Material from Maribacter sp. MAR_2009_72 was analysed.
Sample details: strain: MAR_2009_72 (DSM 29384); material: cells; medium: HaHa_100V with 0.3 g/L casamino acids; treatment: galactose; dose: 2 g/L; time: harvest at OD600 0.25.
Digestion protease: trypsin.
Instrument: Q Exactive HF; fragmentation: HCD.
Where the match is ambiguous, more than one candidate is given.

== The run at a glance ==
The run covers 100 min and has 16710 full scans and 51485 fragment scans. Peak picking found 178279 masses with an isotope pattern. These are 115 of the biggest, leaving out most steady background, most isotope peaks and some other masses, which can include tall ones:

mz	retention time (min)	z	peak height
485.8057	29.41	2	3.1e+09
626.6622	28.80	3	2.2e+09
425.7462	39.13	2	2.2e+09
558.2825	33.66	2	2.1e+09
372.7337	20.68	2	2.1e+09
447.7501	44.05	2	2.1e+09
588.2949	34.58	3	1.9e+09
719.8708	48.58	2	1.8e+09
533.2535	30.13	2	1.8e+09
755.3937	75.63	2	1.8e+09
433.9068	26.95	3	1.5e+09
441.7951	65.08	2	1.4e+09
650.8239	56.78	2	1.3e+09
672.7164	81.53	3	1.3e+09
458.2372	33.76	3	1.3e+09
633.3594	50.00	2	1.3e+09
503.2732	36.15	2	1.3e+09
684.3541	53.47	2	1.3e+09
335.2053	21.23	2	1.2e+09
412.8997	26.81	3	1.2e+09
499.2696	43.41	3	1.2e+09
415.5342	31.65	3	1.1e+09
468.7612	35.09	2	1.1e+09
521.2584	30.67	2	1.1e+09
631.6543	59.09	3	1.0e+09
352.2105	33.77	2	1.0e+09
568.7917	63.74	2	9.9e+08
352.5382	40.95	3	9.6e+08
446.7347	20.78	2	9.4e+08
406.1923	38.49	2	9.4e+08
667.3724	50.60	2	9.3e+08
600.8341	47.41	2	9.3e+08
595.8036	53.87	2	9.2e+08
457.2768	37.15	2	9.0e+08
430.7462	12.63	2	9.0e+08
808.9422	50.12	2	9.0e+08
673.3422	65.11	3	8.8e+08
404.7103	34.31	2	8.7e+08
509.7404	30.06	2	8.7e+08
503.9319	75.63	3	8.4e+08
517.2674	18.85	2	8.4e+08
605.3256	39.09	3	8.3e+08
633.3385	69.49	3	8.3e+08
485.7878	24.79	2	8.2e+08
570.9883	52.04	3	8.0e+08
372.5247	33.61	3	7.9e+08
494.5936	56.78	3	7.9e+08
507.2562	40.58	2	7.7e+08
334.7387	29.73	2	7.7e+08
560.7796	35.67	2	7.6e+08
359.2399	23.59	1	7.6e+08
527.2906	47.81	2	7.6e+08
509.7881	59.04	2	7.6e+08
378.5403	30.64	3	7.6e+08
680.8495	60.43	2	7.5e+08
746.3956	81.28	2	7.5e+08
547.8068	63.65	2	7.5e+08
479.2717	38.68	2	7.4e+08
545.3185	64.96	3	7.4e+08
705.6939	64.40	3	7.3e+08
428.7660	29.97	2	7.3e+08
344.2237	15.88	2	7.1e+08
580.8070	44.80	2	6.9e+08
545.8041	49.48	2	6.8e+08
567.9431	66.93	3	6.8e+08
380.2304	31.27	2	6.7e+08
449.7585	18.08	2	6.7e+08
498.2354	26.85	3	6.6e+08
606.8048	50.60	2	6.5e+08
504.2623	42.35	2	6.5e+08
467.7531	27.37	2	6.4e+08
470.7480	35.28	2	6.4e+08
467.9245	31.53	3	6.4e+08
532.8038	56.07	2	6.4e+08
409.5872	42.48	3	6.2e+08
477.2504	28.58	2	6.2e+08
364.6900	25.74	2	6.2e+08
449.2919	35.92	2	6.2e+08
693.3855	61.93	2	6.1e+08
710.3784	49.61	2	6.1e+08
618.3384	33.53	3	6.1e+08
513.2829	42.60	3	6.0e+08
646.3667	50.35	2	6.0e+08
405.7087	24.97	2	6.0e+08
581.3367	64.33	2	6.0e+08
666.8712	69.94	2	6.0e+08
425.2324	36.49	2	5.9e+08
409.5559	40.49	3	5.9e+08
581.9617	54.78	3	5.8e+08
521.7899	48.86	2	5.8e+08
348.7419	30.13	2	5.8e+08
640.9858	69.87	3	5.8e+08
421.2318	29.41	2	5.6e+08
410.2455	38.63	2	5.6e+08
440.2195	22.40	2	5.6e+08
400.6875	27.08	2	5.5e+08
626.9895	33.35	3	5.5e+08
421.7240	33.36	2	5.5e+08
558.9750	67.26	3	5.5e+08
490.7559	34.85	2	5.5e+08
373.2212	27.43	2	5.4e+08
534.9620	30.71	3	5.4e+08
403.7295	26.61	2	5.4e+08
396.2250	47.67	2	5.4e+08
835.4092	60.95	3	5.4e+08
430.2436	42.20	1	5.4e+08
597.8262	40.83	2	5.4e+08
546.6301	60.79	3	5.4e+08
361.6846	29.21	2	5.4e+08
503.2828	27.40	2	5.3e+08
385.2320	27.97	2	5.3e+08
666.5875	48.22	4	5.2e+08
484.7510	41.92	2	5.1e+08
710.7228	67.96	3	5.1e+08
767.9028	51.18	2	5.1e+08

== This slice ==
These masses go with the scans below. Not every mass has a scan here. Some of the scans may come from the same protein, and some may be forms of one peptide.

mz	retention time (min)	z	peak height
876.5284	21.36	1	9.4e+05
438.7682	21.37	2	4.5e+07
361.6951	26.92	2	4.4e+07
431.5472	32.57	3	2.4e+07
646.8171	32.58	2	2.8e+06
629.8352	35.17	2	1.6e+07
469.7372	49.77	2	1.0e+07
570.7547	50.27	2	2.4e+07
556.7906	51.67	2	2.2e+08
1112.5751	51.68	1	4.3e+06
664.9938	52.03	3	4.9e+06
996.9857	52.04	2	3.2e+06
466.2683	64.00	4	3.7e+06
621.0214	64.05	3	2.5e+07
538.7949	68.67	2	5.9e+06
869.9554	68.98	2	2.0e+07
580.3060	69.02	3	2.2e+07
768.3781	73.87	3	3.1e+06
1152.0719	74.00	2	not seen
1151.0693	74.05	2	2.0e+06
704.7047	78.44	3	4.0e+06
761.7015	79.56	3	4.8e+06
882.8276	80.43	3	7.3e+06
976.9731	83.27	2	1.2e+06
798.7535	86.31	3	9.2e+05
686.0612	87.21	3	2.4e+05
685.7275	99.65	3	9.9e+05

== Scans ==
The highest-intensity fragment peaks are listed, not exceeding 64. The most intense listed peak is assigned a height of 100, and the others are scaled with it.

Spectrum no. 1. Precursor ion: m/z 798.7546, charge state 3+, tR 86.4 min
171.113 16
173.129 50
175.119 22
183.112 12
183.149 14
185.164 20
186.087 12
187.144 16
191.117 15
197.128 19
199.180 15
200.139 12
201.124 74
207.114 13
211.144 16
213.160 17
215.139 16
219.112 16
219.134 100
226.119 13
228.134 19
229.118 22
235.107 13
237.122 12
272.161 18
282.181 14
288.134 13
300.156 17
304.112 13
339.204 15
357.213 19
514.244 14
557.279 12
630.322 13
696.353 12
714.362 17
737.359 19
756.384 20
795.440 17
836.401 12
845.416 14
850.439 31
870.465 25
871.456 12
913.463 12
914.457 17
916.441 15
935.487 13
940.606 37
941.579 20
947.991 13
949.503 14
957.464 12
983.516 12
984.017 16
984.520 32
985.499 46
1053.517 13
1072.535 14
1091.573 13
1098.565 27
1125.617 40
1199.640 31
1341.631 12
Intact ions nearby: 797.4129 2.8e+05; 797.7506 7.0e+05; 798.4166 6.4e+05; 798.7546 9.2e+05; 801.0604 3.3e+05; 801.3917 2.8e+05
Sequences that fit: no peptide assigned

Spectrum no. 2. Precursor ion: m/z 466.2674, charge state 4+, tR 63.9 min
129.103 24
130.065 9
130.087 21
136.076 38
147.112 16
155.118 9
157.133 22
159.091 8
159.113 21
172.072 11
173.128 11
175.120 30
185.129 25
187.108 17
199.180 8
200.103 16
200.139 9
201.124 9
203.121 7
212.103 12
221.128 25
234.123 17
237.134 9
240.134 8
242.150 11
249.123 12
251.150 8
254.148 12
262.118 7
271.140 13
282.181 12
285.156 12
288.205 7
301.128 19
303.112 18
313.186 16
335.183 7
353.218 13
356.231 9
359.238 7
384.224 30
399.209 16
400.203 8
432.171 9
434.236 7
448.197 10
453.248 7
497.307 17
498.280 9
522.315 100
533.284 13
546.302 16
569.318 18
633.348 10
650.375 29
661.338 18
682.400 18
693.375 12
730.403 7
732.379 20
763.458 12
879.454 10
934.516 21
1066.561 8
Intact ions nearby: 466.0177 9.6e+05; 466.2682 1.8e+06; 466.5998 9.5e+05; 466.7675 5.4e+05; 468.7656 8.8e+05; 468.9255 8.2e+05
Sequences that fit:
#1 IAQAIISVMGNLQPHLR as its M+1 isotope (confidence 0.99)
Annotation:
| m/z | ion |
|---|---|
| 157.133 | a2 |
| 175.120 | y1 |
| 185.129 | b2 |
| 271.140 | int(AQA) |
| 285.156 | int(GNL) |
| 288.205 | y2 |
| 303.112 | int(MGN) |
| 313.186 | b3 |
| 356.231 | a4 |
| 384.224 | b4 |
| 453.248 | int(NLQP) |
| 497.307 | b5 |
| 522.315 | y4 |
| 533.284 | y9^2 |
| 633.348 | y5-NH3 |
| 650.375 | y5 |
| 730.403 | y13-H2O^2 |
| 763.458 | y6 |
| 934.516 | y8 |

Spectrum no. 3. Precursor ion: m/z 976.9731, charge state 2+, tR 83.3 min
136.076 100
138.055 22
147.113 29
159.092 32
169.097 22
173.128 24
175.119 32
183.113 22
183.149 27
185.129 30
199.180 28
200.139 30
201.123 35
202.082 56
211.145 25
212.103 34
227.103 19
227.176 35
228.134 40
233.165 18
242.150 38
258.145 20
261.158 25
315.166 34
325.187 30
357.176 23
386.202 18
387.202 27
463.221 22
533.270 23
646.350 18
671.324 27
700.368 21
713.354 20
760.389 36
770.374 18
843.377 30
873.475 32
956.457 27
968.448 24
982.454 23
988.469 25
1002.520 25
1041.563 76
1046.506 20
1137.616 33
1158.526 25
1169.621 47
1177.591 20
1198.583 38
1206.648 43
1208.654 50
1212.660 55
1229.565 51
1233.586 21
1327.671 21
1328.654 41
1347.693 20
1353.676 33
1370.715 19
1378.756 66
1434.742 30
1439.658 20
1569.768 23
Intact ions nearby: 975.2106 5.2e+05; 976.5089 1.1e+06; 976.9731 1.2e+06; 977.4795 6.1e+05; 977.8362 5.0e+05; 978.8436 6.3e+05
Sequences that fit: unidentified

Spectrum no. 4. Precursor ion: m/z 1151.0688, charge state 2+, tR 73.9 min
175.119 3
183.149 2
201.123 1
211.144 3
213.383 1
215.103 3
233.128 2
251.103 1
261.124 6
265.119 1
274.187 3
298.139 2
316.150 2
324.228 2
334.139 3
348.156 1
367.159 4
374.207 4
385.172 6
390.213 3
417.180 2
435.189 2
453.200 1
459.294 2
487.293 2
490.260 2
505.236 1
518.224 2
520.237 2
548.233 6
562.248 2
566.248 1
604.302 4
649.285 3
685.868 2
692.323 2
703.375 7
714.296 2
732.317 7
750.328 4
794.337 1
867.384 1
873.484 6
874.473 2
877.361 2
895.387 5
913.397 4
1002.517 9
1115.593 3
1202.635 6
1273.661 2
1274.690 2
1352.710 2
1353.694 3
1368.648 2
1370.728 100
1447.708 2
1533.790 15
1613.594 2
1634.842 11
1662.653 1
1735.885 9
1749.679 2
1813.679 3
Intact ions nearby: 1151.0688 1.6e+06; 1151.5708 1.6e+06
Sequences that fit:
#1 DVTSYTTYPASIEGIVNSEVR (confidence 0.99)
Annotation:
| m/z | ion |
|---|---|
| 175.119 | y1 |
| 201.123 | int(VT) |
| 215.103 | b2 |
| 233.128 | int(YP-CO) |
| 251.103 | int(SY) |
| 261.124 | int(YP) |
| 265.119 | int(YT) |
| 274.187 | y2 |
| 298.139 | b3-H2O |
| 316.150 | b3 |
| 385.172 | b4-H2O |
| 453.200 | int(TSYT) |
| 490.260 | y4 |
| 548.233 | b5-H2O |
| 566.248 | b5 |
| 604.302 | y5 |
| 649.285 | b6-H2O |
| 685.868 | y13^2 |
| 703.375 | y6 |
| 750.328 | b7-H2O |
| 873.484 | y8 |
| 913.397 | b8-H2O |
| 1002.517 | y9 |
| 1115.593 | y10 |
| 1202.635 | y11 |
| 1273.661 | y12 |
| 1352.710 | y13-H2O |
| 1353.694 | y13-NH3 |
| 1370.728 | y13 |
| 1533.790 | y14 |
| 1634.842 | y15 |
| 1735.885 | y16 |

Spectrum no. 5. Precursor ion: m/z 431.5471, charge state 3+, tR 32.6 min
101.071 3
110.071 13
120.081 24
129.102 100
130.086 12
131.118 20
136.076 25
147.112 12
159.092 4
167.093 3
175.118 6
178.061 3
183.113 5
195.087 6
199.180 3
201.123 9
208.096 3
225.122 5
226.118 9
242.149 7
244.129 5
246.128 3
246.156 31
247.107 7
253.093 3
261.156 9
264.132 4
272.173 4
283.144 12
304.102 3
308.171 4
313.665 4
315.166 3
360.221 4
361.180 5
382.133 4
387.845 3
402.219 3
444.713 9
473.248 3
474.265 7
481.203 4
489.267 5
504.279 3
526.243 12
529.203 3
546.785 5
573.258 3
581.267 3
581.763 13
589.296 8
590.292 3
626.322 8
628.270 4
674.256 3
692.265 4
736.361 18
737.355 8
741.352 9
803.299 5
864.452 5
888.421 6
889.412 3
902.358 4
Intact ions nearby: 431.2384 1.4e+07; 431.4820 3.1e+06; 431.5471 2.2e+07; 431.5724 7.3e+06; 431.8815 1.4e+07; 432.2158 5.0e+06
Sequences that fit:
#1 LQYFDHEVNK (confidence 0.99)
Protein: Glycine--tRNA ligase (glyQS, A0ABY0UZ23, Maribacter dokdonensis)
Annotation:
| m/z | ion |
|---|---|
| 101.071 | immonium Q |
| 110.071 | immonium H |
| 120.081 | immonium F |
| 129.102 | y1-H2O |
| 130.086 | y1-NH3 |
| 136.076 | immonium Y |
| 147.112 | y1 |
| 225.122 | b2-NH3 |
| 242.149 | b2 |
| 244.129 | y2-NH3 |
| 261.156 | y2 |
| 313.665 | y5^2 |
| 360.221 | y3 |
| 382.133 | int(DHE) |
| 444.713 | y7^2 |
| 481.203 | int(DHEV) |
| 489.267 | y4 |
| 526.243 | y8^2 |
| 529.203 | int(FDHE) |
| 581.267 | y9-H2O^2 |
| 581.763 | y9-NH3^2 |
| 626.322 | y5 |
| 741.352 | y6 |
| 888.421 | y7 |
Looks chimeric with: AKDIKFDIDAR, 3+, precursor 431.24. Ions: y1 175.118, y2 246.156, b3 315.166, y3 361.180, y4 474.265, y5 589.296, y6 736.361, y7 864.452

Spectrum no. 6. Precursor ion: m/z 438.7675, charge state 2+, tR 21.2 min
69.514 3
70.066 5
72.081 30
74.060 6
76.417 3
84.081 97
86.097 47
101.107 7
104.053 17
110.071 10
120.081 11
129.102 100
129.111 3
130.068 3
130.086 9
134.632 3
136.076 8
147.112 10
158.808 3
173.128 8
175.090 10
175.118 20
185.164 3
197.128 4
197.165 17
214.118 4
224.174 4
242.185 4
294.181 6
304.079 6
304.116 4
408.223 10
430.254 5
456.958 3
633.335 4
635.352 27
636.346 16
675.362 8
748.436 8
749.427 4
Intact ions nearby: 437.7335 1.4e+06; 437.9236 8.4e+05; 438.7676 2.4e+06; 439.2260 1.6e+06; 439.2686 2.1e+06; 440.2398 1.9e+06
Sequences that fit:
#1 KIGAVNFK (confidence 0.85)
Protein: Uncharacterized protein (CJ263_07565, A0A223V3T9, Maribacter cobaltidurans)
Annotation:
| m/z | ion |
|---|---|
| 72.081 | immonium V |
| 84.081 | immonium K-NH3 |
| 86.097 | immonium L/I |
| 101.107 | a1 |
| 120.081 | immonium F |
| 129.102 | y1-H2O |
| 130.086 | y1-NH3 |
| 147.112 | y1 |
| 224.174 | b2-H2O |
| 242.185 | b2 |
| 294.181 | y2 |
| 408.223 | y3 |
| 430.254 | parent-NH3^2 |
| 635.352 | y6 |
| 748.436 | y7 |

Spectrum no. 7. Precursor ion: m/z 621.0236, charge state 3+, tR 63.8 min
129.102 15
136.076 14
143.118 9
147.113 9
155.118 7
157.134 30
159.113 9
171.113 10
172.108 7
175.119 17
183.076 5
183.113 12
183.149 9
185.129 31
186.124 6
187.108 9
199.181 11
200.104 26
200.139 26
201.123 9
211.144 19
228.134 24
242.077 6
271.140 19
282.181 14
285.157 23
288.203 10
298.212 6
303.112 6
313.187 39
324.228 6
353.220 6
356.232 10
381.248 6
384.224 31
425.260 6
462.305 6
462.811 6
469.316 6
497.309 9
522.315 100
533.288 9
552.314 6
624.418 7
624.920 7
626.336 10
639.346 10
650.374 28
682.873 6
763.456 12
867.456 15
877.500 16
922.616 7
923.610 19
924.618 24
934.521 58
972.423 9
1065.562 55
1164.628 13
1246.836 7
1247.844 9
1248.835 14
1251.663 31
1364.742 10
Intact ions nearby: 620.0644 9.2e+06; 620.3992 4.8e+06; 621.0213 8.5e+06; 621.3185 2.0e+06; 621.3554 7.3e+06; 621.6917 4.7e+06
Sequences that fit:
#1 IAQAIISVMGNLQPHLR (confidence 0.99)
Annotation:
| m/z | ion |
|---|---|
| 157.134 | a2 |
| 159.113 | int(SV-CO) |
| 172.108 | int(AQ-CO) |
| 175.119 | y1 |
| 183.113 | int(IS-H2O) |
| 185.129 | b2 |
| 187.108 | int(SV) |
| 200.104 | int(AQ) |
| 200.139 | int(NL-CO) |
| 201.123 | int(IS) |
| 228.134 | int(NL) |
| 271.140 | int(AQA) |
| 285.157 | int(GNL) |
| 288.203 | y2 |
| 298.212 | int(AII) |
| 303.112 | int(MGN) |
| 313.187 | b3 |
| 356.232 | a4 |
| 384.224 | b4 |
| 425.260 | y3 |
| 469.316 | a5 |
| 497.309 | b5 |
| 522.315 | y4 |
| 533.288 | y9^2 |
| 626.336 | y11^2 |
| 650.374 | y5 |
| 682.873 | y12^2 |
| 763.456 | y6 |
| 877.500 | y7 |
| 934.521 | y8 |
| 1065.562 | y9 |
| 1164.628 | y10 |
| 1251.663 | y11 |
| 1364.742 | y12 |

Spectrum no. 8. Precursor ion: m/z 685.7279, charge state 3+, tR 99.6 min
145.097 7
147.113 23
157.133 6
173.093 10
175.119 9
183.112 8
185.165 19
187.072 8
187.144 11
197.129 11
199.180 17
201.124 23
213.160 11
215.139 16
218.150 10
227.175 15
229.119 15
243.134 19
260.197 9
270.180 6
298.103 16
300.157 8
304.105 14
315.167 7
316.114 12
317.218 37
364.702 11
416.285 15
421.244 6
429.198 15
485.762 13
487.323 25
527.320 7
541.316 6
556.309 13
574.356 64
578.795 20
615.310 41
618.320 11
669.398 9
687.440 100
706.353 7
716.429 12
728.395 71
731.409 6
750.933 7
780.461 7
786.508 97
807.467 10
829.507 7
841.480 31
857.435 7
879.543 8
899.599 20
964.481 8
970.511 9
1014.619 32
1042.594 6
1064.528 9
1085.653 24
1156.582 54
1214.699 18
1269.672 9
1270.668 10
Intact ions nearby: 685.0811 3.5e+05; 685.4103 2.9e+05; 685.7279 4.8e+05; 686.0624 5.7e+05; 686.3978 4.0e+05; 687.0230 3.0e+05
Sequences that fit:
#1 TAKGEQILEADIVLSAVGIK (confidence 0.99)
Annotation:
| m/z | ion |
|---|---|
| 145.097 | a2 |
| 147.113 | y1 |
| 173.093 | b2 |
| 183.112 | int(LS-H2O) |
| 185.165 | int(IV-CO) |
| 187.072 | int(GE) |
| 199.180 | int(IL-CO) |
| 201.124 | int(LS) |
| 213.160 | int(IV) |
| 215.139 | int(LE-CO) |
| 227.175 | int(IL) |
| 229.119 | int(DI) |
| 243.134 | int(LE) |
| 260.197 | y2 |
| 270.180 | int(VGI) |
| 298.103 | int(EAD-H2O) |
| 300.157 | int(ADI) |
| 315.167 | int(KGE) |
| 316.114 | int(EAD) |
| 317.218 | y3 |
| 364.702 | b7^2 |
| 416.285 | y4 |
| 421.244 | b8^2 |
| 429.198 | int(LEAD) |
| 485.762 | b9^2 |
| 487.323 | y5 |
| 574.356 | y6 |
| 578.795 | b11^2 |
| 615.310 | b6 |
| 687.440 | y7 |
| 728.395 | b7 |
| 786.508 | y8 |
| 841.480 | b8 |
| 899.599 | y9 |
| 970.511 | b9 |
| 1014.619 | y10 |
| 1085.653 | y11 |
| 1156.582 | b11 |
| 1214.699 | y12 |
| 1269.672 | b12 |
| 1270.668 | b12+i |

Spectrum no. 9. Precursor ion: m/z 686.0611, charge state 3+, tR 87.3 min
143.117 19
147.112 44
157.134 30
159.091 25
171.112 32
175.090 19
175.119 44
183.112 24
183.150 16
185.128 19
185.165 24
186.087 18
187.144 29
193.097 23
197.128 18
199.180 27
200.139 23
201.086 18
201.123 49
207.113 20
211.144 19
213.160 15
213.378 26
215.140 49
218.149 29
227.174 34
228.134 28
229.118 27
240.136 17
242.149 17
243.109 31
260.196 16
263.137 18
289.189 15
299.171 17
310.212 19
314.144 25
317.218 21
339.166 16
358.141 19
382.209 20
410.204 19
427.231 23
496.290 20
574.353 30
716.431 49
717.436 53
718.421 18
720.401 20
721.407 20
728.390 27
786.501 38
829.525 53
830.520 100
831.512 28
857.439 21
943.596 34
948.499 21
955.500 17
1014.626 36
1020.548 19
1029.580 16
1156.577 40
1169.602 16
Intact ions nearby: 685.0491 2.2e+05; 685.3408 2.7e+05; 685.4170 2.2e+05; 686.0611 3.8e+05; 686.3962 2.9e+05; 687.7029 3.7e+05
Sequences that fit:
#1 TAKGEQILEADIVLSAVGIK as its M+1 isotope (confidence 0.85)
Annotation:
| m/z | ion |
|---|---|
| 147.112 | y1 |
| 260.196 | y2 |
| 317.218 | y3 |
| 574.353 | y6 |
| 728.390 | b7 |
| 786.501 | y8 |
| 1014.626 | y10 |
| 1156.577 | b11 |

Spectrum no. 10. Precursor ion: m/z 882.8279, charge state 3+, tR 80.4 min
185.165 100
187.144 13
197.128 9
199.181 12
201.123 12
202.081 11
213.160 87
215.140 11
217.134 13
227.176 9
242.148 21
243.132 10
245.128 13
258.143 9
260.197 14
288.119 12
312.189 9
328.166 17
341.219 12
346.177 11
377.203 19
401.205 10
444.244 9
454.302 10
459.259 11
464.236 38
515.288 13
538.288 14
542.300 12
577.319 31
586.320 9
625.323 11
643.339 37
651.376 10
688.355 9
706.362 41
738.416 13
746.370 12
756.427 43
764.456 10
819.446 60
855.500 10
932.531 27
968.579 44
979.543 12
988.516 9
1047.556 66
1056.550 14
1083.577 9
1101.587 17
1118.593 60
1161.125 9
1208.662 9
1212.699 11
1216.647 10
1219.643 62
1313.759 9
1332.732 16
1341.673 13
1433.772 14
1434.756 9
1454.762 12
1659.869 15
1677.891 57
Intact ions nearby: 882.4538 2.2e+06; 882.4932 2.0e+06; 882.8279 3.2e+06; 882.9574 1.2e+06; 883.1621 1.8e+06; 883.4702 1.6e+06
Sequences that fit:
#1 LVLGAASDKLPFTLTADIIELSTEK as its M+1 isotope (confidence 0.99)
Annotation:
| m/z | ion |
|---|---|
| 185.165 | a2 |
| 187.144 | int(TL-CO) |
| 197.128 | int(TL-H2O) |
| 199.181 | int(II-CO) |
| 201.123 | int(LS) |
| 213.160 | b2 |
| 215.140 | int(TL) |
| 217.134 | int(PF-CO) |
| 227.176 | int(II) |
| 242.148 | int(LGA) |
| 243.132 | int(IE) |
| 245.128 | int(PF) |
| 258.143 | y2-H2O |
| 288.119 | int(TAD) |
| 328.166 | int(PFT-H2O) |
| 341.219 | int(VLGA) |
| 346.177 | int(PFT) |
| 377.203 | y3 |
| 401.205 | int(LTAD) |
| 444.244 | int(SDKL) |
| 454.302 | b5 |
| 459.259 | int(LPFT) |
| 464.236 | y4 |
| 577.319 | y5 |
| 688.355 | y6-H2O |
| 706.362 | y6 |
| 819.446 | y7 |
| 855.500 | b9 |
| 932.531 | y8 |
| 968.579 | b10 |
| 1047.556 | y9 |
| 1118.593 | y10 |
| 1212.699 | b12 |
| 1219.643 | y11 |
| 1332.732 | y12 |
| 1433.772 | y13 |
| 1677.891 | y15 |

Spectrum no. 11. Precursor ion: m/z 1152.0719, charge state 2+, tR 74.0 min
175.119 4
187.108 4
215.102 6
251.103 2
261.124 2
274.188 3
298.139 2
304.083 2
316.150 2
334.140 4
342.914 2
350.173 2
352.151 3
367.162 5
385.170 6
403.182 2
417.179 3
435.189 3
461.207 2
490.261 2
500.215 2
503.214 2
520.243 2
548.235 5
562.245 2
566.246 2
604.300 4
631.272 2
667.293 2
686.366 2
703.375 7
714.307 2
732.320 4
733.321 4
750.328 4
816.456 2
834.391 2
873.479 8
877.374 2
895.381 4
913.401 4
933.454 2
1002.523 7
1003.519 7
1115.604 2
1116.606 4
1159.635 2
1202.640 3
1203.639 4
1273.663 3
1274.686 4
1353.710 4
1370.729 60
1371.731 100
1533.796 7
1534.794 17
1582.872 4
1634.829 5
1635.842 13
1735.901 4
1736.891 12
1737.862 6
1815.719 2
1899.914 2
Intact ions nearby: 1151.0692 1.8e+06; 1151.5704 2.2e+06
Sequences that fit:
#1 DVTSYTTYPASIEGIVNSEVR as its M+2 isotope (confidence 0.99)
Annotation:
| m/z | ion |
|---|---|
| 175.119 | y1 |
| 187.108 | a2 |
| 215.102 | b2 |
| 251.103 | int(SY) |
| 261.124 | int(YP) |
| 274.188 | y2 |
| 298.139 | b3-H2O |
| 316.150 | b3 |
| 334.140 | int(TSY-H2O) |
| 352.151 | int(TSY) |
| 385.170 | b4-H2O |
| 403.182 | b4 |
| 490.261 | y4 |
| 548.235 | b5-H2O |
| 566.246 | b5 |
| 604.300 | y5 |
| 667.293 | b6 |
| 703.375 | y6 |
| 750.328 | b7-H2O |
| 816.456 | y7 |
| 873.479 | y8 |
| 913.401 | b8-H2O |
| 1002.523 | y9 |
| 1003.519 | y9+i |
| 1115.604 | y10 |
| 1116.606 | y10+i |
| 1202.640 | y11 |
| 1203.639 | y11+i |
| 1273.663 | y12 |
| 1353.710 | y13-NH3 |
| 1370.729 | y13 |
| 1371.731 | y13+i |
| 1533.796 | y14 |
| 1534.794 | y14+i |
| 1634.829 | y15 |
| 1635.842 | y15+i |
| 1735.901 | y16 |
| 1736.891 | y16+i |

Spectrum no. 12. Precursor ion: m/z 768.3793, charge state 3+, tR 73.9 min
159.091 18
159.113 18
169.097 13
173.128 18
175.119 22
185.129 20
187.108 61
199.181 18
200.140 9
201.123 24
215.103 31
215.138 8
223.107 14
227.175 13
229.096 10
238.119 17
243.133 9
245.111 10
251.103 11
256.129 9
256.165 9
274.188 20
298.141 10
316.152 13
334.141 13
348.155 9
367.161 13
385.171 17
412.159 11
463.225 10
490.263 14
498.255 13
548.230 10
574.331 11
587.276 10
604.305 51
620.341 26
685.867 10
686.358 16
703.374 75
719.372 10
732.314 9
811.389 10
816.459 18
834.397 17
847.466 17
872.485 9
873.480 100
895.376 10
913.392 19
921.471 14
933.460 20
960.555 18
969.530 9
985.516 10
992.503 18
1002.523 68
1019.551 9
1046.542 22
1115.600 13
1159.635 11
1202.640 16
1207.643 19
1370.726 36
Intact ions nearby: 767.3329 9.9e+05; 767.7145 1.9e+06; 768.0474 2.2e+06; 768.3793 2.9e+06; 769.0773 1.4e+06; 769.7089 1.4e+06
Sequences that fit:
#1 DVTSYTTYPASIEGIVNSEVR as its M+2 isotope (confidence 0.99)
Annotation:
| m/z | ion |
|---|---|
| 169.097 | int(PA) |
| 173.128 | int(VT-CO) |
| 175.119 | y1 |
| 187.108 | a2 |
| 201.123 | int(VT) |
| 215.103 | b2 |
| 215.138 | int(IE-CO) |
| 223.107 | int(SY-CO) |
| 238.119 | int(PAS-H2O) |
| 243.133 | int(IE) |
| 251.103 | int(SY) |
| 256.129 | int(PAS) |
| 274.188 | y2 |
| 298.141 | b3-H2O |
| 316.152 | b3 |
| 385.171 | b4-H2O |
| 490.263 | y4 |
| 498.255 | int(PASIE) |
| 548.230 | b5-H2O |
| 587.276 | y5-NH3 |
| 604.305 | y5 |
| 685.867 | y13^2 |
| 703.374 | y6 |
| 816.459 | y7 |
| 873.480 | y8 |
| 913.392 | b8-H2O |
| 1002.523 | y9 |
| 1115.600 | y10 |
| 1202.640 | y11 |
| 1370.726 | y13 |

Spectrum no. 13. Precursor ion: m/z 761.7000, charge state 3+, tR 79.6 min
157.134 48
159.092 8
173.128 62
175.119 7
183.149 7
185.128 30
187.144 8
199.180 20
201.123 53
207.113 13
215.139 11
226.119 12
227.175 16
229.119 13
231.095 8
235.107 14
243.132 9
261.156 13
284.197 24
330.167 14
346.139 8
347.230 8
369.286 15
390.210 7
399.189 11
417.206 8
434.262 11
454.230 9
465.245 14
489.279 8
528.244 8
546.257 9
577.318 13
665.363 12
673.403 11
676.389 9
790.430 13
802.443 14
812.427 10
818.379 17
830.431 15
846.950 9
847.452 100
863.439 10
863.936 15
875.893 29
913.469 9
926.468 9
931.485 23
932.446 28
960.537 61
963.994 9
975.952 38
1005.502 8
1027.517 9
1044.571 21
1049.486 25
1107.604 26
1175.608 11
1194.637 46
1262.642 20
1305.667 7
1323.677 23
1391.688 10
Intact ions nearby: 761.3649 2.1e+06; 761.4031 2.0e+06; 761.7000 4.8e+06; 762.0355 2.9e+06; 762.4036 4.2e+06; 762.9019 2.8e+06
Sequences that fit:
#1 ALFSLDDEESMLEEAIRGEK as its M+1 isotope (confidence 0.99)
Annotation:
| m/z | ion |
|---|---|
| 157.134 | a2 |
| 185.128 | b2 |
| 489.279 | y4 |
| 673.403 | y6 |
| 802.443 | y7 |
| 818.379 | y14^2 |
| 875.893 | y15^2 |
| 913.469 | y8-H2O |
| 931.485 | y8 |
| 975.952 | y17^2 |
| 1044.571 | y9 |
| 1049.486 | y18^2 |
| 1175.608 | y10 |
| 1262.642 | y11 |
| 1391.688 | y12 |

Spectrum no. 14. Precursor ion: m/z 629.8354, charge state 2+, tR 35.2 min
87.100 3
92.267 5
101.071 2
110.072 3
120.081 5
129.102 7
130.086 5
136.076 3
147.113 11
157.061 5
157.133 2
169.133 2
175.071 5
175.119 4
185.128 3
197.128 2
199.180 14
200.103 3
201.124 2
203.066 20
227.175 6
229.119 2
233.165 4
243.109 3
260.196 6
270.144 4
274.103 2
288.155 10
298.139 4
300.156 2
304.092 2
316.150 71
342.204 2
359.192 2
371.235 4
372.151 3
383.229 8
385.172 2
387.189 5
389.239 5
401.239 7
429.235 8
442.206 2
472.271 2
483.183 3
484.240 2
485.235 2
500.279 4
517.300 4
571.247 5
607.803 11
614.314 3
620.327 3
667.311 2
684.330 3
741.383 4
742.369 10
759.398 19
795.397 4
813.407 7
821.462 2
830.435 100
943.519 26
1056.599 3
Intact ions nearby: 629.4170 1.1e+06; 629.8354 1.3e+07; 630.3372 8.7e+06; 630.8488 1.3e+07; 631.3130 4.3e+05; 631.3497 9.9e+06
Sequences that fit:
#1 SDLIAQNQELK (confidence 0.99)
Annotation:
| m/z | ion |
|---|---|
| 101.071 | immonium Q |
| 129.102 | y1-H2O |
| 130.086 | y1-NH3 |
| 147.113 | y1 |
| 157.133 | int(IA-CO) |
| 175.071 | a2 |
| 185.128 | int(IA) |
| 199.180 | int(LI-CO) |
| 200.103 | int(AQ) |
| 201.124 | int(DL-CO) |
| 203.066 | b2 |
| 227.175 | int(LI) |
| 229.119 | int(DL) |
| 243.109 | int(QN) |
| 260.196 | y2 |
| 288.155 | a3 |
| 298.139 | b3-H2O |
| 316.150 | b3 |
| 342.204 | int(DLI) |
| 372.151 | int(NQE) |
| 389.239 | y3 |
| 401.239 | a4 |
| 429.235 | b4 |
| 442.206 | int(AQNQ) |
| 485.235 | int(NQEL) |
| 517.300 | y4 |
| 614.314 | y5-NH3 |
| 741.383 | y6-H2O |
| 742.369 | b7 |
| 759.398 | y6 |
| 813.407 | y7-NH3 |
| 830.435 | y7 |
| 943.519 | y8 |
| 1056.599 | y9 |

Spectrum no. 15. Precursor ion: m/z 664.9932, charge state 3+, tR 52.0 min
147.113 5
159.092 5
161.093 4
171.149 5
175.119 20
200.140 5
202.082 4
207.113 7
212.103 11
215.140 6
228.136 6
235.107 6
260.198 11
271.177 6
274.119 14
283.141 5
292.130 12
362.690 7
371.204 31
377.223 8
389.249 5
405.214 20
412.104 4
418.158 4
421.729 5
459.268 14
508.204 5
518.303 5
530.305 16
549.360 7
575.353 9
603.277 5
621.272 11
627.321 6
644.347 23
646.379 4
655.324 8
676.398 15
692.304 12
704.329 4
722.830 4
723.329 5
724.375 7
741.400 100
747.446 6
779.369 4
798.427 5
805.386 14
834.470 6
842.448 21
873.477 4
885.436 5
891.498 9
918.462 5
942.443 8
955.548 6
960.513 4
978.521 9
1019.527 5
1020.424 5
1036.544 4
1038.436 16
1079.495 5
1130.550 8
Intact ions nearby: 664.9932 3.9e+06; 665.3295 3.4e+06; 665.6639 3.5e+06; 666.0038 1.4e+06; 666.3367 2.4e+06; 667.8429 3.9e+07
Sequences that fit:
#1 FSGTDLTNSDITPNAGLNR (confidence 0.99)
Annotation:
| m/z | ion |
|---|---|
| 175.119 | y1 |
| 200.140 | int(LN-CO) |
| 202.082 | int(NS) |
| 207.113 | a2 |
| 212.103 | int(PN) |
| 215.140 | int(LT) |
| 228.136 | int(LN) |
| 235.107 | b2 |
| 274.119 | b3-H2O |
| 283.141 | int(PNA) |
| 292.130 | b3 |
| 362.690 | y7-NH3^2 |
| 371.204 | y7^2 |
| 418.158 | int(TNSD) |
| 421.729 | y8^2 |
| 459.268 | y4 |
| 508.204 | b5 |
| 530.305 | y5 |
| 603.277 | b6-H2O |
| 627.321 | y6-NH3 |
| 644.347 | y6 |
| 704.329 | b7-H2O |
| 724.375 | y7-NH3 |
| 741.400 | y7 |
| 842.448 | y8 |
| 1020.424 | b10-H2O |
| 1038.436 | b10 |
Looks chimeric with: AAGVNITSGGGMSGSATSVTIR, 3+, precursor 665.34. Ions: y3 389.249, y5 575.353, y6 676.398, y8 834.470, y10 978.521

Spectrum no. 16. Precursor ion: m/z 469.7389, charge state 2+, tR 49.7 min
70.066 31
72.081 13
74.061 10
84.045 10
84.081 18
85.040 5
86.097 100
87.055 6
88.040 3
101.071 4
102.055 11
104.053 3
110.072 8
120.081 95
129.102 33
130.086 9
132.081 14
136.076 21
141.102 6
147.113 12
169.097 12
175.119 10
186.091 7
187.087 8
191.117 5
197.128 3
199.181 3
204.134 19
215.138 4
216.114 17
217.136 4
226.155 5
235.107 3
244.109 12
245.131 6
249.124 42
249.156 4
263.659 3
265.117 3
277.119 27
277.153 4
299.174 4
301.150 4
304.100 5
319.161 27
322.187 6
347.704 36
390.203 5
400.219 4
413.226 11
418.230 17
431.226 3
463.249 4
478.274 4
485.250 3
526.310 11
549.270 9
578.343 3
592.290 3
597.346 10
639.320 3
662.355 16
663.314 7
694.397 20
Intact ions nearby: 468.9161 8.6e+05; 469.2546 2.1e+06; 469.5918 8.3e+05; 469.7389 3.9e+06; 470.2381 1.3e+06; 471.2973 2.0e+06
Sequences that fit: not identified

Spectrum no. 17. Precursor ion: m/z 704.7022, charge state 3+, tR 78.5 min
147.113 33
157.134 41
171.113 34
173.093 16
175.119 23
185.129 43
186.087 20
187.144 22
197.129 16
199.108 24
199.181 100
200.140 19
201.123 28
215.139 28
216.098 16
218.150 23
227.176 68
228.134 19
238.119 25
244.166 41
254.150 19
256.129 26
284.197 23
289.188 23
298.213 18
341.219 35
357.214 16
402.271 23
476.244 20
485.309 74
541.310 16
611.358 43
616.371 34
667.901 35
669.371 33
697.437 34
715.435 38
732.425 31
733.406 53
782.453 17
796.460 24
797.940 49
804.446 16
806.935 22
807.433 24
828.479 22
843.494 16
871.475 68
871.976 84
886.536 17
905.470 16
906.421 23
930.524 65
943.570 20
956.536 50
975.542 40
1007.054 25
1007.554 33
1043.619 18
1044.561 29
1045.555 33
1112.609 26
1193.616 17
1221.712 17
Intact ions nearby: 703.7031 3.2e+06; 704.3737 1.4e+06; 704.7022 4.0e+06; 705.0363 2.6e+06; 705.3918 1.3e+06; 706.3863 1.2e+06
Sequences that fit:
#1 ALLSDYQDYLSQVDVIAAK (confidence 0.99)
Annotation:
| m/z | ion |
|---|---|
| 147.113 | y1 |
| 157.134 | a2 |
| 185.129 | b2 |
| 200.140 | y2-H2O |
| 201.123 | y2-NH3 |
| 218.150 | y2 |
| 284.197 | int(VIA) |
| 289.188 | y3 |
| 298.213 | b3 |
| 402.271 | y4 |
| 616.371 | y6 |
| 715.435 | y7 |
| 843.494 | y8 |
| 906.421 | b8 |
| 930.524 | y9 |
| 1043.619 | y10 |

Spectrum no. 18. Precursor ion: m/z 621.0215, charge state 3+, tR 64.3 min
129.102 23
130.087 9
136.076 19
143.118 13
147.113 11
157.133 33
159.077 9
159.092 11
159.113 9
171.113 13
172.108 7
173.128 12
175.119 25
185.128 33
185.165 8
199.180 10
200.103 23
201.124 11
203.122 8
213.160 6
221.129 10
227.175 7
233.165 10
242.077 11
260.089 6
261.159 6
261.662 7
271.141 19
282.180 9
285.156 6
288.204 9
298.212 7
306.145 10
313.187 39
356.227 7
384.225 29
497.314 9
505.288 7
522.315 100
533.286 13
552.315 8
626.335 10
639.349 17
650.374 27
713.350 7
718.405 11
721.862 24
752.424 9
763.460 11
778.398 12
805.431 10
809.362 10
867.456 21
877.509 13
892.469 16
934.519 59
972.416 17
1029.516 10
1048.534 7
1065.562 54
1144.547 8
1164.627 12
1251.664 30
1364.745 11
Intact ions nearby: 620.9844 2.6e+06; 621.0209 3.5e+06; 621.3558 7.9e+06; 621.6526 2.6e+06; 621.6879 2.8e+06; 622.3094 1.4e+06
The same precursor as scan 7. Shared peaks include scan 7's y7, y8, y9, y9^2, y10, y11, y11^2 and y12.
Sequences that fit:
#1 IAQAIISVMGNLQPHLR (confidence 0.99)
Annotation:
| m/z | ion |
|---|---|
| 157.133 | a2 |
| 172.108 | int(AQ-CO) |
| 173.128 | int(IS-CO) |
| 175.119 | y1 |
| 185.128 | b2 |
| 199.180 | int(II-CO) |
| 200.103 | int(AQ) |
| 201.124 | int(IS) |
| 227.175 | int(II) |
| 261.662 | y4^2 |
| 271.141 | int(AQA) |
| 285.156 | int(GNL) |
| 288.204 | y2 |
| 298.212 | int(AII) |
| 313.187 | b3 |
| 356.227 | a4 |
| 384.225 | b4 |
| 497.314 | b5 |
| 505.288 | y4-NH3 |
| 522.315 | y4 |
| 533.286 | y9^2 |
| 626.335 | y11^2 |
| 650.374 | y5 |
| 763.460 | y6 |
| 877.509 | y7 |
| 934.519 | y8 |
| 1048.534 | y9-NH3 |
| 1065.562 | y9 |
| 1164.627 | y10 |
| 1251.664 | y11 |
| 1364.745 | y12 |
Looks chimeric with: TGFIGLQDHSSPIWFR, 3+, precursor 620.99. Ions: b2 159.077, b3 306.145, y5 718.405, y6 805.431, y7 892.469

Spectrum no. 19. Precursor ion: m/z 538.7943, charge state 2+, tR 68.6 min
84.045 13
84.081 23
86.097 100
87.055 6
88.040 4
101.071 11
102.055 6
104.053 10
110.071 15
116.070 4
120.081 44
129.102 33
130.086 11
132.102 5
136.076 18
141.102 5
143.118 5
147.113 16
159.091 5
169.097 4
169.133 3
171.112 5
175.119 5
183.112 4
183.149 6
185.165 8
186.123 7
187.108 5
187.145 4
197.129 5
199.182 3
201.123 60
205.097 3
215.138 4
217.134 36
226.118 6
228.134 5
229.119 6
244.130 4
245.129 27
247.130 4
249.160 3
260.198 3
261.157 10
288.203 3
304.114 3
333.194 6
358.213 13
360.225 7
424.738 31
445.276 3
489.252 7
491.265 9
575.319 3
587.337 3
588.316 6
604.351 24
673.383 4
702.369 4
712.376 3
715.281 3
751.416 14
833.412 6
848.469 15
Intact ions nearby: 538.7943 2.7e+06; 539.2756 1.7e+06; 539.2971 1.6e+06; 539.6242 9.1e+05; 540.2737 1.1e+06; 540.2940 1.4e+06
Sequences that fit:
#1 DIPFLMVNK (confidence 0.99)
Protein: Uncharacterized conserved protein (SAMN05192540_0420, A0A1H4JJW4, Maribacter dokdonensis)
Annotation:
| m/z | ion |
|---|---|
| 84.081 | immonium K-NH3 |
| 86.097 | immonium L/I |
| 87.055 | immonium N |
| 88.040 | a1 |
| 104.053 | immonium M |
| 120.081 | immonium F |
| 129.102 | y1-H2O |
| 130.086 | y1-NH3 |
| 147.113 | y1 |
| 201.123 | a2 |
| 217.134 | int(PF-CO) |
| 229.119 | b2 |
| 244.130 | y2-NH3 |
| 245.129 | int(PF) |
| 261.157 | y2 |
| 358.213 | int(IPF) |
| 360.225 | y3 |
| 424.738 | y7^2 |
| 489.252 | int(PFLM) |
| 491.265 | y4 |
| 604.351 | y5 |
| 702.369 | int(PFLMVN) |
| 751.416 | y6 |
| 848.469 | y7 |

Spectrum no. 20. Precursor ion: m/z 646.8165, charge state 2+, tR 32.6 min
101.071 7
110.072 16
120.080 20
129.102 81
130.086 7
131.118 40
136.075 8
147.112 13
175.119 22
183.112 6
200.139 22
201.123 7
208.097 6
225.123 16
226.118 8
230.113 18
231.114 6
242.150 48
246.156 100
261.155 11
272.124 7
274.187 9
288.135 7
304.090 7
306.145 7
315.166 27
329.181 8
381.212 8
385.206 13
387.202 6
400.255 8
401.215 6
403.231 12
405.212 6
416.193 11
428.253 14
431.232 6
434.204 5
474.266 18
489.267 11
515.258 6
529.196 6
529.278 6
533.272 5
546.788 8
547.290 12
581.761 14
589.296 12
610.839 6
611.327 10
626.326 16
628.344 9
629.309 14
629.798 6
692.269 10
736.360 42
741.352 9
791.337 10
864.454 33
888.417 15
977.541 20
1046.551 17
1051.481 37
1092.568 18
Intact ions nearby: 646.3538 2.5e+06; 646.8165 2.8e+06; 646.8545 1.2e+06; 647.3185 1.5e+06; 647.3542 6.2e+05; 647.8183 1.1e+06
Same neutral mass as scan 5, in a different charge state and at about the same time. Recurring here: scan 5's b2, y1, y2, y4, y5, y6 and y7.
Sequences that fit:
#1 LQYFDHEVNK (confidence 0.99)
Protein: Glycine--tRNA ligase (glyQS, A0ABY0UZ23, Maribacter dokdonensis)
Annotation:
| m/z | ion |
|---|---|
| 101.071 | immonium Q |
| 110.072 | immonium H |
| 120.080 | immonium F |
| 129.102 | y1-H2O |
| 130.086 | y1-NH3 |
| 136.075 | immonium Y |
| 147.112 | y1 |
| 225.123 | b2-NH3 |
| 242.150 | b2 |
| 261.155 | y2 |
| 387.202 | b3-H2O |
| 405.212 | b3 |
| 489.267 | y4 |
| 581.761 | y9-NH3^2 |
| 626.326 | y5 |
| 741.352 | y6 |
| 888.417 | y7 |
| 1051.481 | y8 |

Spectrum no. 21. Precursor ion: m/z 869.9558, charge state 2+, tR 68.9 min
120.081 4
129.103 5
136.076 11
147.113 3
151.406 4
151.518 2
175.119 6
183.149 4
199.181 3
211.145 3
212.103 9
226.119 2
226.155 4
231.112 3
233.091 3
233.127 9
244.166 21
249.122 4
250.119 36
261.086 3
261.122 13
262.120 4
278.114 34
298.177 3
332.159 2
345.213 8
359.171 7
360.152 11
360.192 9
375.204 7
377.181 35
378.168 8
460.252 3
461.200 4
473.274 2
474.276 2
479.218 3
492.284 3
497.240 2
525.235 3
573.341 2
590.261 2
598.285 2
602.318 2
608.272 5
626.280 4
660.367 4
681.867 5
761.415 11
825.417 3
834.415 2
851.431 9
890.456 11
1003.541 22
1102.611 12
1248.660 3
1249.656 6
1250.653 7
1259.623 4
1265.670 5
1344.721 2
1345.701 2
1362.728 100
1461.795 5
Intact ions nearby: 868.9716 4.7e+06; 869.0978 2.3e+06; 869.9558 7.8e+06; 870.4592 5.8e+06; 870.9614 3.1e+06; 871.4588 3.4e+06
Sequences that fit:
#1 NYVPYVLETSIGLDR (confidence 0.99)
Protein: Glycine--tRNA ligase (glyQS, A0ABY0UZ23, Maribacter dokdonensis)
Annotation:
| m/z | ion |
|---|---|
| 136.076 | immonium Y |
| 175.119 | y1 |
| 233.127 | int(PY-CO) |
| 250.119 | a2 |
| 261.086 | b2-NH3 |
| 261.122 | int(PY) |
| 278.114 | b2 |
| 359.171 | b3-H2O |
| 360.152 | b3-NH3 |
| 360.192 | int(YVP) |
| 377.181 | b3 |
| 460.252 | y4 |
| 473.274 | int(PYVL) |
| 573.341 | y5 |
| 602.318 | int(PYVLE) |
| 660.367 | y6 |
| 681.867 | y12^2 |
| 761.415 | y7 |
| 890.456 | y8 |
| 1003.541 | y9 |
| 1102.611 | y10 |
| 1265.670 | y11 |
| 1344.721 | y12-H2O |
| 1345.701 | y12-NH3 |
| 1362.728 | y12 |
| 1461.795 | y13 |

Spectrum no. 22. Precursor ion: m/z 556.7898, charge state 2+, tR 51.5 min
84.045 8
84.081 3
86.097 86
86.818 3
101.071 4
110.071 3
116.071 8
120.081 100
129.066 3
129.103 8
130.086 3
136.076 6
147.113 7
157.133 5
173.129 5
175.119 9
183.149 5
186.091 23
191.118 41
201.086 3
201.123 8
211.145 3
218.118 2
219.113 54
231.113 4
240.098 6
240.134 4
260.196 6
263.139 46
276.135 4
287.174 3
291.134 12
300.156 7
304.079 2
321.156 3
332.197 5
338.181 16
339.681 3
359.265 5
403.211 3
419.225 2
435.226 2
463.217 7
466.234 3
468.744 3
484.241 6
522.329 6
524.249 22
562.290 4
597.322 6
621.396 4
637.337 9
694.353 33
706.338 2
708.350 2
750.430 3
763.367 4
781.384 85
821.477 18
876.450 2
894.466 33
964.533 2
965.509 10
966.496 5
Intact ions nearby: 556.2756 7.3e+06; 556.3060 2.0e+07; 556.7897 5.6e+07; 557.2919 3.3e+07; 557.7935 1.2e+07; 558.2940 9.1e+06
Sequences that fit:
#1 FAISGLGEYR (confidence 0.99)
Protein: Uncharacterized protein (CJ263_07565, A0A223V3T9, Maribacter cobaltidurans)
Annotation:
| m/z | ion |
|---|---|
| 84.045 | immonium E-H2O |
| 86.097 | immonium L/I |
| 120.081 | immonium F |
| 136.076 | immonium Y |
| 173.129 | int(IS-CO) |
| 175.119 | y1 |
| 191.118 | a2 |
| 201.123 | int(IS) |
| 219.113 | b2 |
| 300.156 | int(LGE) |
| 321.156 | y2-NH3 |
| 332.197 | b3 |
| 338.181 | y2 |
| 419.225 | b4 |
| 463.217 | int(LGEY) |
| 524.249 | y4 |
| 637.337 | y5 |
| 694.353 | y6 |
| 763.367 | y7-H2O |
| 781.384 | y7 |
| 876.450 | y8-H2O |
| 894.466 | y8 |
| 965.509 | y9 |

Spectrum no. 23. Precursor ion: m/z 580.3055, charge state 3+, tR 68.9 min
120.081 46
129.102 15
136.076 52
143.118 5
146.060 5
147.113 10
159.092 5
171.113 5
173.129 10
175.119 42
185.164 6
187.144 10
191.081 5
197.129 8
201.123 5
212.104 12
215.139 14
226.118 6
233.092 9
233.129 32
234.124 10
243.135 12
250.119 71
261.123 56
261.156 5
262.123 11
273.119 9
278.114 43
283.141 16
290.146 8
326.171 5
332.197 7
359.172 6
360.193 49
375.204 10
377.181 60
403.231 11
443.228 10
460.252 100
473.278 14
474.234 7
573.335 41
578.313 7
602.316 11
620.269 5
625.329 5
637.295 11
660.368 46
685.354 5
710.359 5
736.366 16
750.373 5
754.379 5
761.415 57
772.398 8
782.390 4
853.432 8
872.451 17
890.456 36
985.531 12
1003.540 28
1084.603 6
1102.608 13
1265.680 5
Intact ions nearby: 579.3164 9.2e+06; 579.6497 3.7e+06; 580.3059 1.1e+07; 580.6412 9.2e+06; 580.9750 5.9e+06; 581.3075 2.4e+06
The same neutral mass as scan 21, in a different charge state and at about the same time. Shared peaks include that scan's y4, y5, y6, y7, y8, y9, y10 and y11.
Sequences that fit:
#1 NYVPYVLETSIGLDR (confidence 0.99)
Protein: Glycine--tRNA ligase (glyQS, A0ABY0UZ23, Maribacter dokdonensis)
Annotation:
| m/z | ion |
|---|---|
| 136.076 | immonium Y |
| 143.118 | int(IG-CO) |
| 171.113 | int(IG) |
| 173.129 | int(SI-CO) |
| 175.119 | y1 |
| 197.129 | int(VP) |
| 201.123 | int(SI) |
| 215.139 | int(LE-CO) |
| 233.129 | int(PY-CO) |
| 243.135 | int(LE) |
| 250.119 | a2 |
| 261.123 | int(PY) |
| 273.119 | y2-NH3 |
| 278.114 | b2 |
| 290.146 | y2 |
| 359.172 | b3-H2O |
| 360.193 | int(YVP) |
| 377.181 | b3 |
| 403.231 | y3 |
| 443.228 | y4-NH3 |
| 460.252 | y4 |
| 473.278 | int(PYVL) |
| 474.234 | b4 |
| 573.335 | y5 |
| 602.316 | int(PYVLE) |
| 620.269 | b5-NH3 |
| 637.295 | b5 |
| 660.368 | y6 |
| 736.366 | b6 |
| 761.415 | y7 |
| 872.451 | y8-H2O |
| 890.456 | y8 |
| 985.531 | y9-H2O |
| 1003.540 | y9 |
| 1084.603 | y10-H2O |
| 1102.608 | y10 |
| 1265.680 | y11 |

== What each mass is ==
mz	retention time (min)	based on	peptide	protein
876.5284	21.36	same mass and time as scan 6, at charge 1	KIGAVNFK	Uncharacterized protein (A0A223V3T9)
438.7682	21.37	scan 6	KIGAVNFK	Uncharacterized protein (A0A223V3T9)
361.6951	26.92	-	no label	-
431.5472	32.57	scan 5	LQYFDHEVNK	glyQS
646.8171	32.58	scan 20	LQYFDHEVNK	glyQS
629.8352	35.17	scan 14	SDLIAQNQELK	-
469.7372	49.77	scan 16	no label	-
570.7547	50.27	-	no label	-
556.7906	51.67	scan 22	FAISGLGEYR	Uncharacterized protein (A0A223V3T9)
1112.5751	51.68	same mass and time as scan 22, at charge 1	FAISGLGEYR	Uncharacterized protein (A0A223V3T9)
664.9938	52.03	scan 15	FSGTDLTNSDITPNAGLNR	-
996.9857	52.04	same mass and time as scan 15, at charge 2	FSGTDLTNSDITPNAGLNR	-
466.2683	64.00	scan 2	IAQAIISVMGNLQPHLR as its M+1 isotope	-
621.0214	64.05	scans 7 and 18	IAQAIISVMGNLQPHLR	-
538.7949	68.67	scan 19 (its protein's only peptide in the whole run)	DIPFLMVNK	Uncharacterized conserved protein (A0A1H4JJW4) (rests on one peptide)
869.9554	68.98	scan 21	NYVPYVLETSIGLDR	glyQS
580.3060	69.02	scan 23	NYVPYVLETSIGLDR	glyQS
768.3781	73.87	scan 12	DVTSYTTYPASIEGIVNSEVR as its M+2 isotope	-
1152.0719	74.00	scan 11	DVTSYTTYPASIEGIVNSEVR as its M+2 isotope	-
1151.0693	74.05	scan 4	DVTSYTTYPASIEGIVNSEVR	-
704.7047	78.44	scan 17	ALLSDYQDYLSQVDVIAAK	-
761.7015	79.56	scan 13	ALFSLDDEESMLEEAIRGEK as its M+1 isotope	-
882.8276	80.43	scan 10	LVLGAASDKLPFTLTADIIELSTEK as its M+1 isotope	-
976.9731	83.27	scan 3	no label	-
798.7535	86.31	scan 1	no label	-
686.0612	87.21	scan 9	TAKGEQILEADIVLSAVGIK as its M+1 isotope	-
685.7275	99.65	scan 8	TAKGEQILEADIVLSAVGIK	-

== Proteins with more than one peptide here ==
- Scans 5, 20, 21 and 23: 2 peptides of Glycine--tRNA ligase (glyQS, A0ABY0UZ23, Maribacter dokdonensis). These scans cover residues 355-379 of its 514 residues.
- Scans 6 and 22: 2 peptides of Uncharacterized protein (CJ263_07565, A0A223V3T9, Maribacter cobaltidurans). These scans cover residues 150-159 and 221-228 of its 309 residues.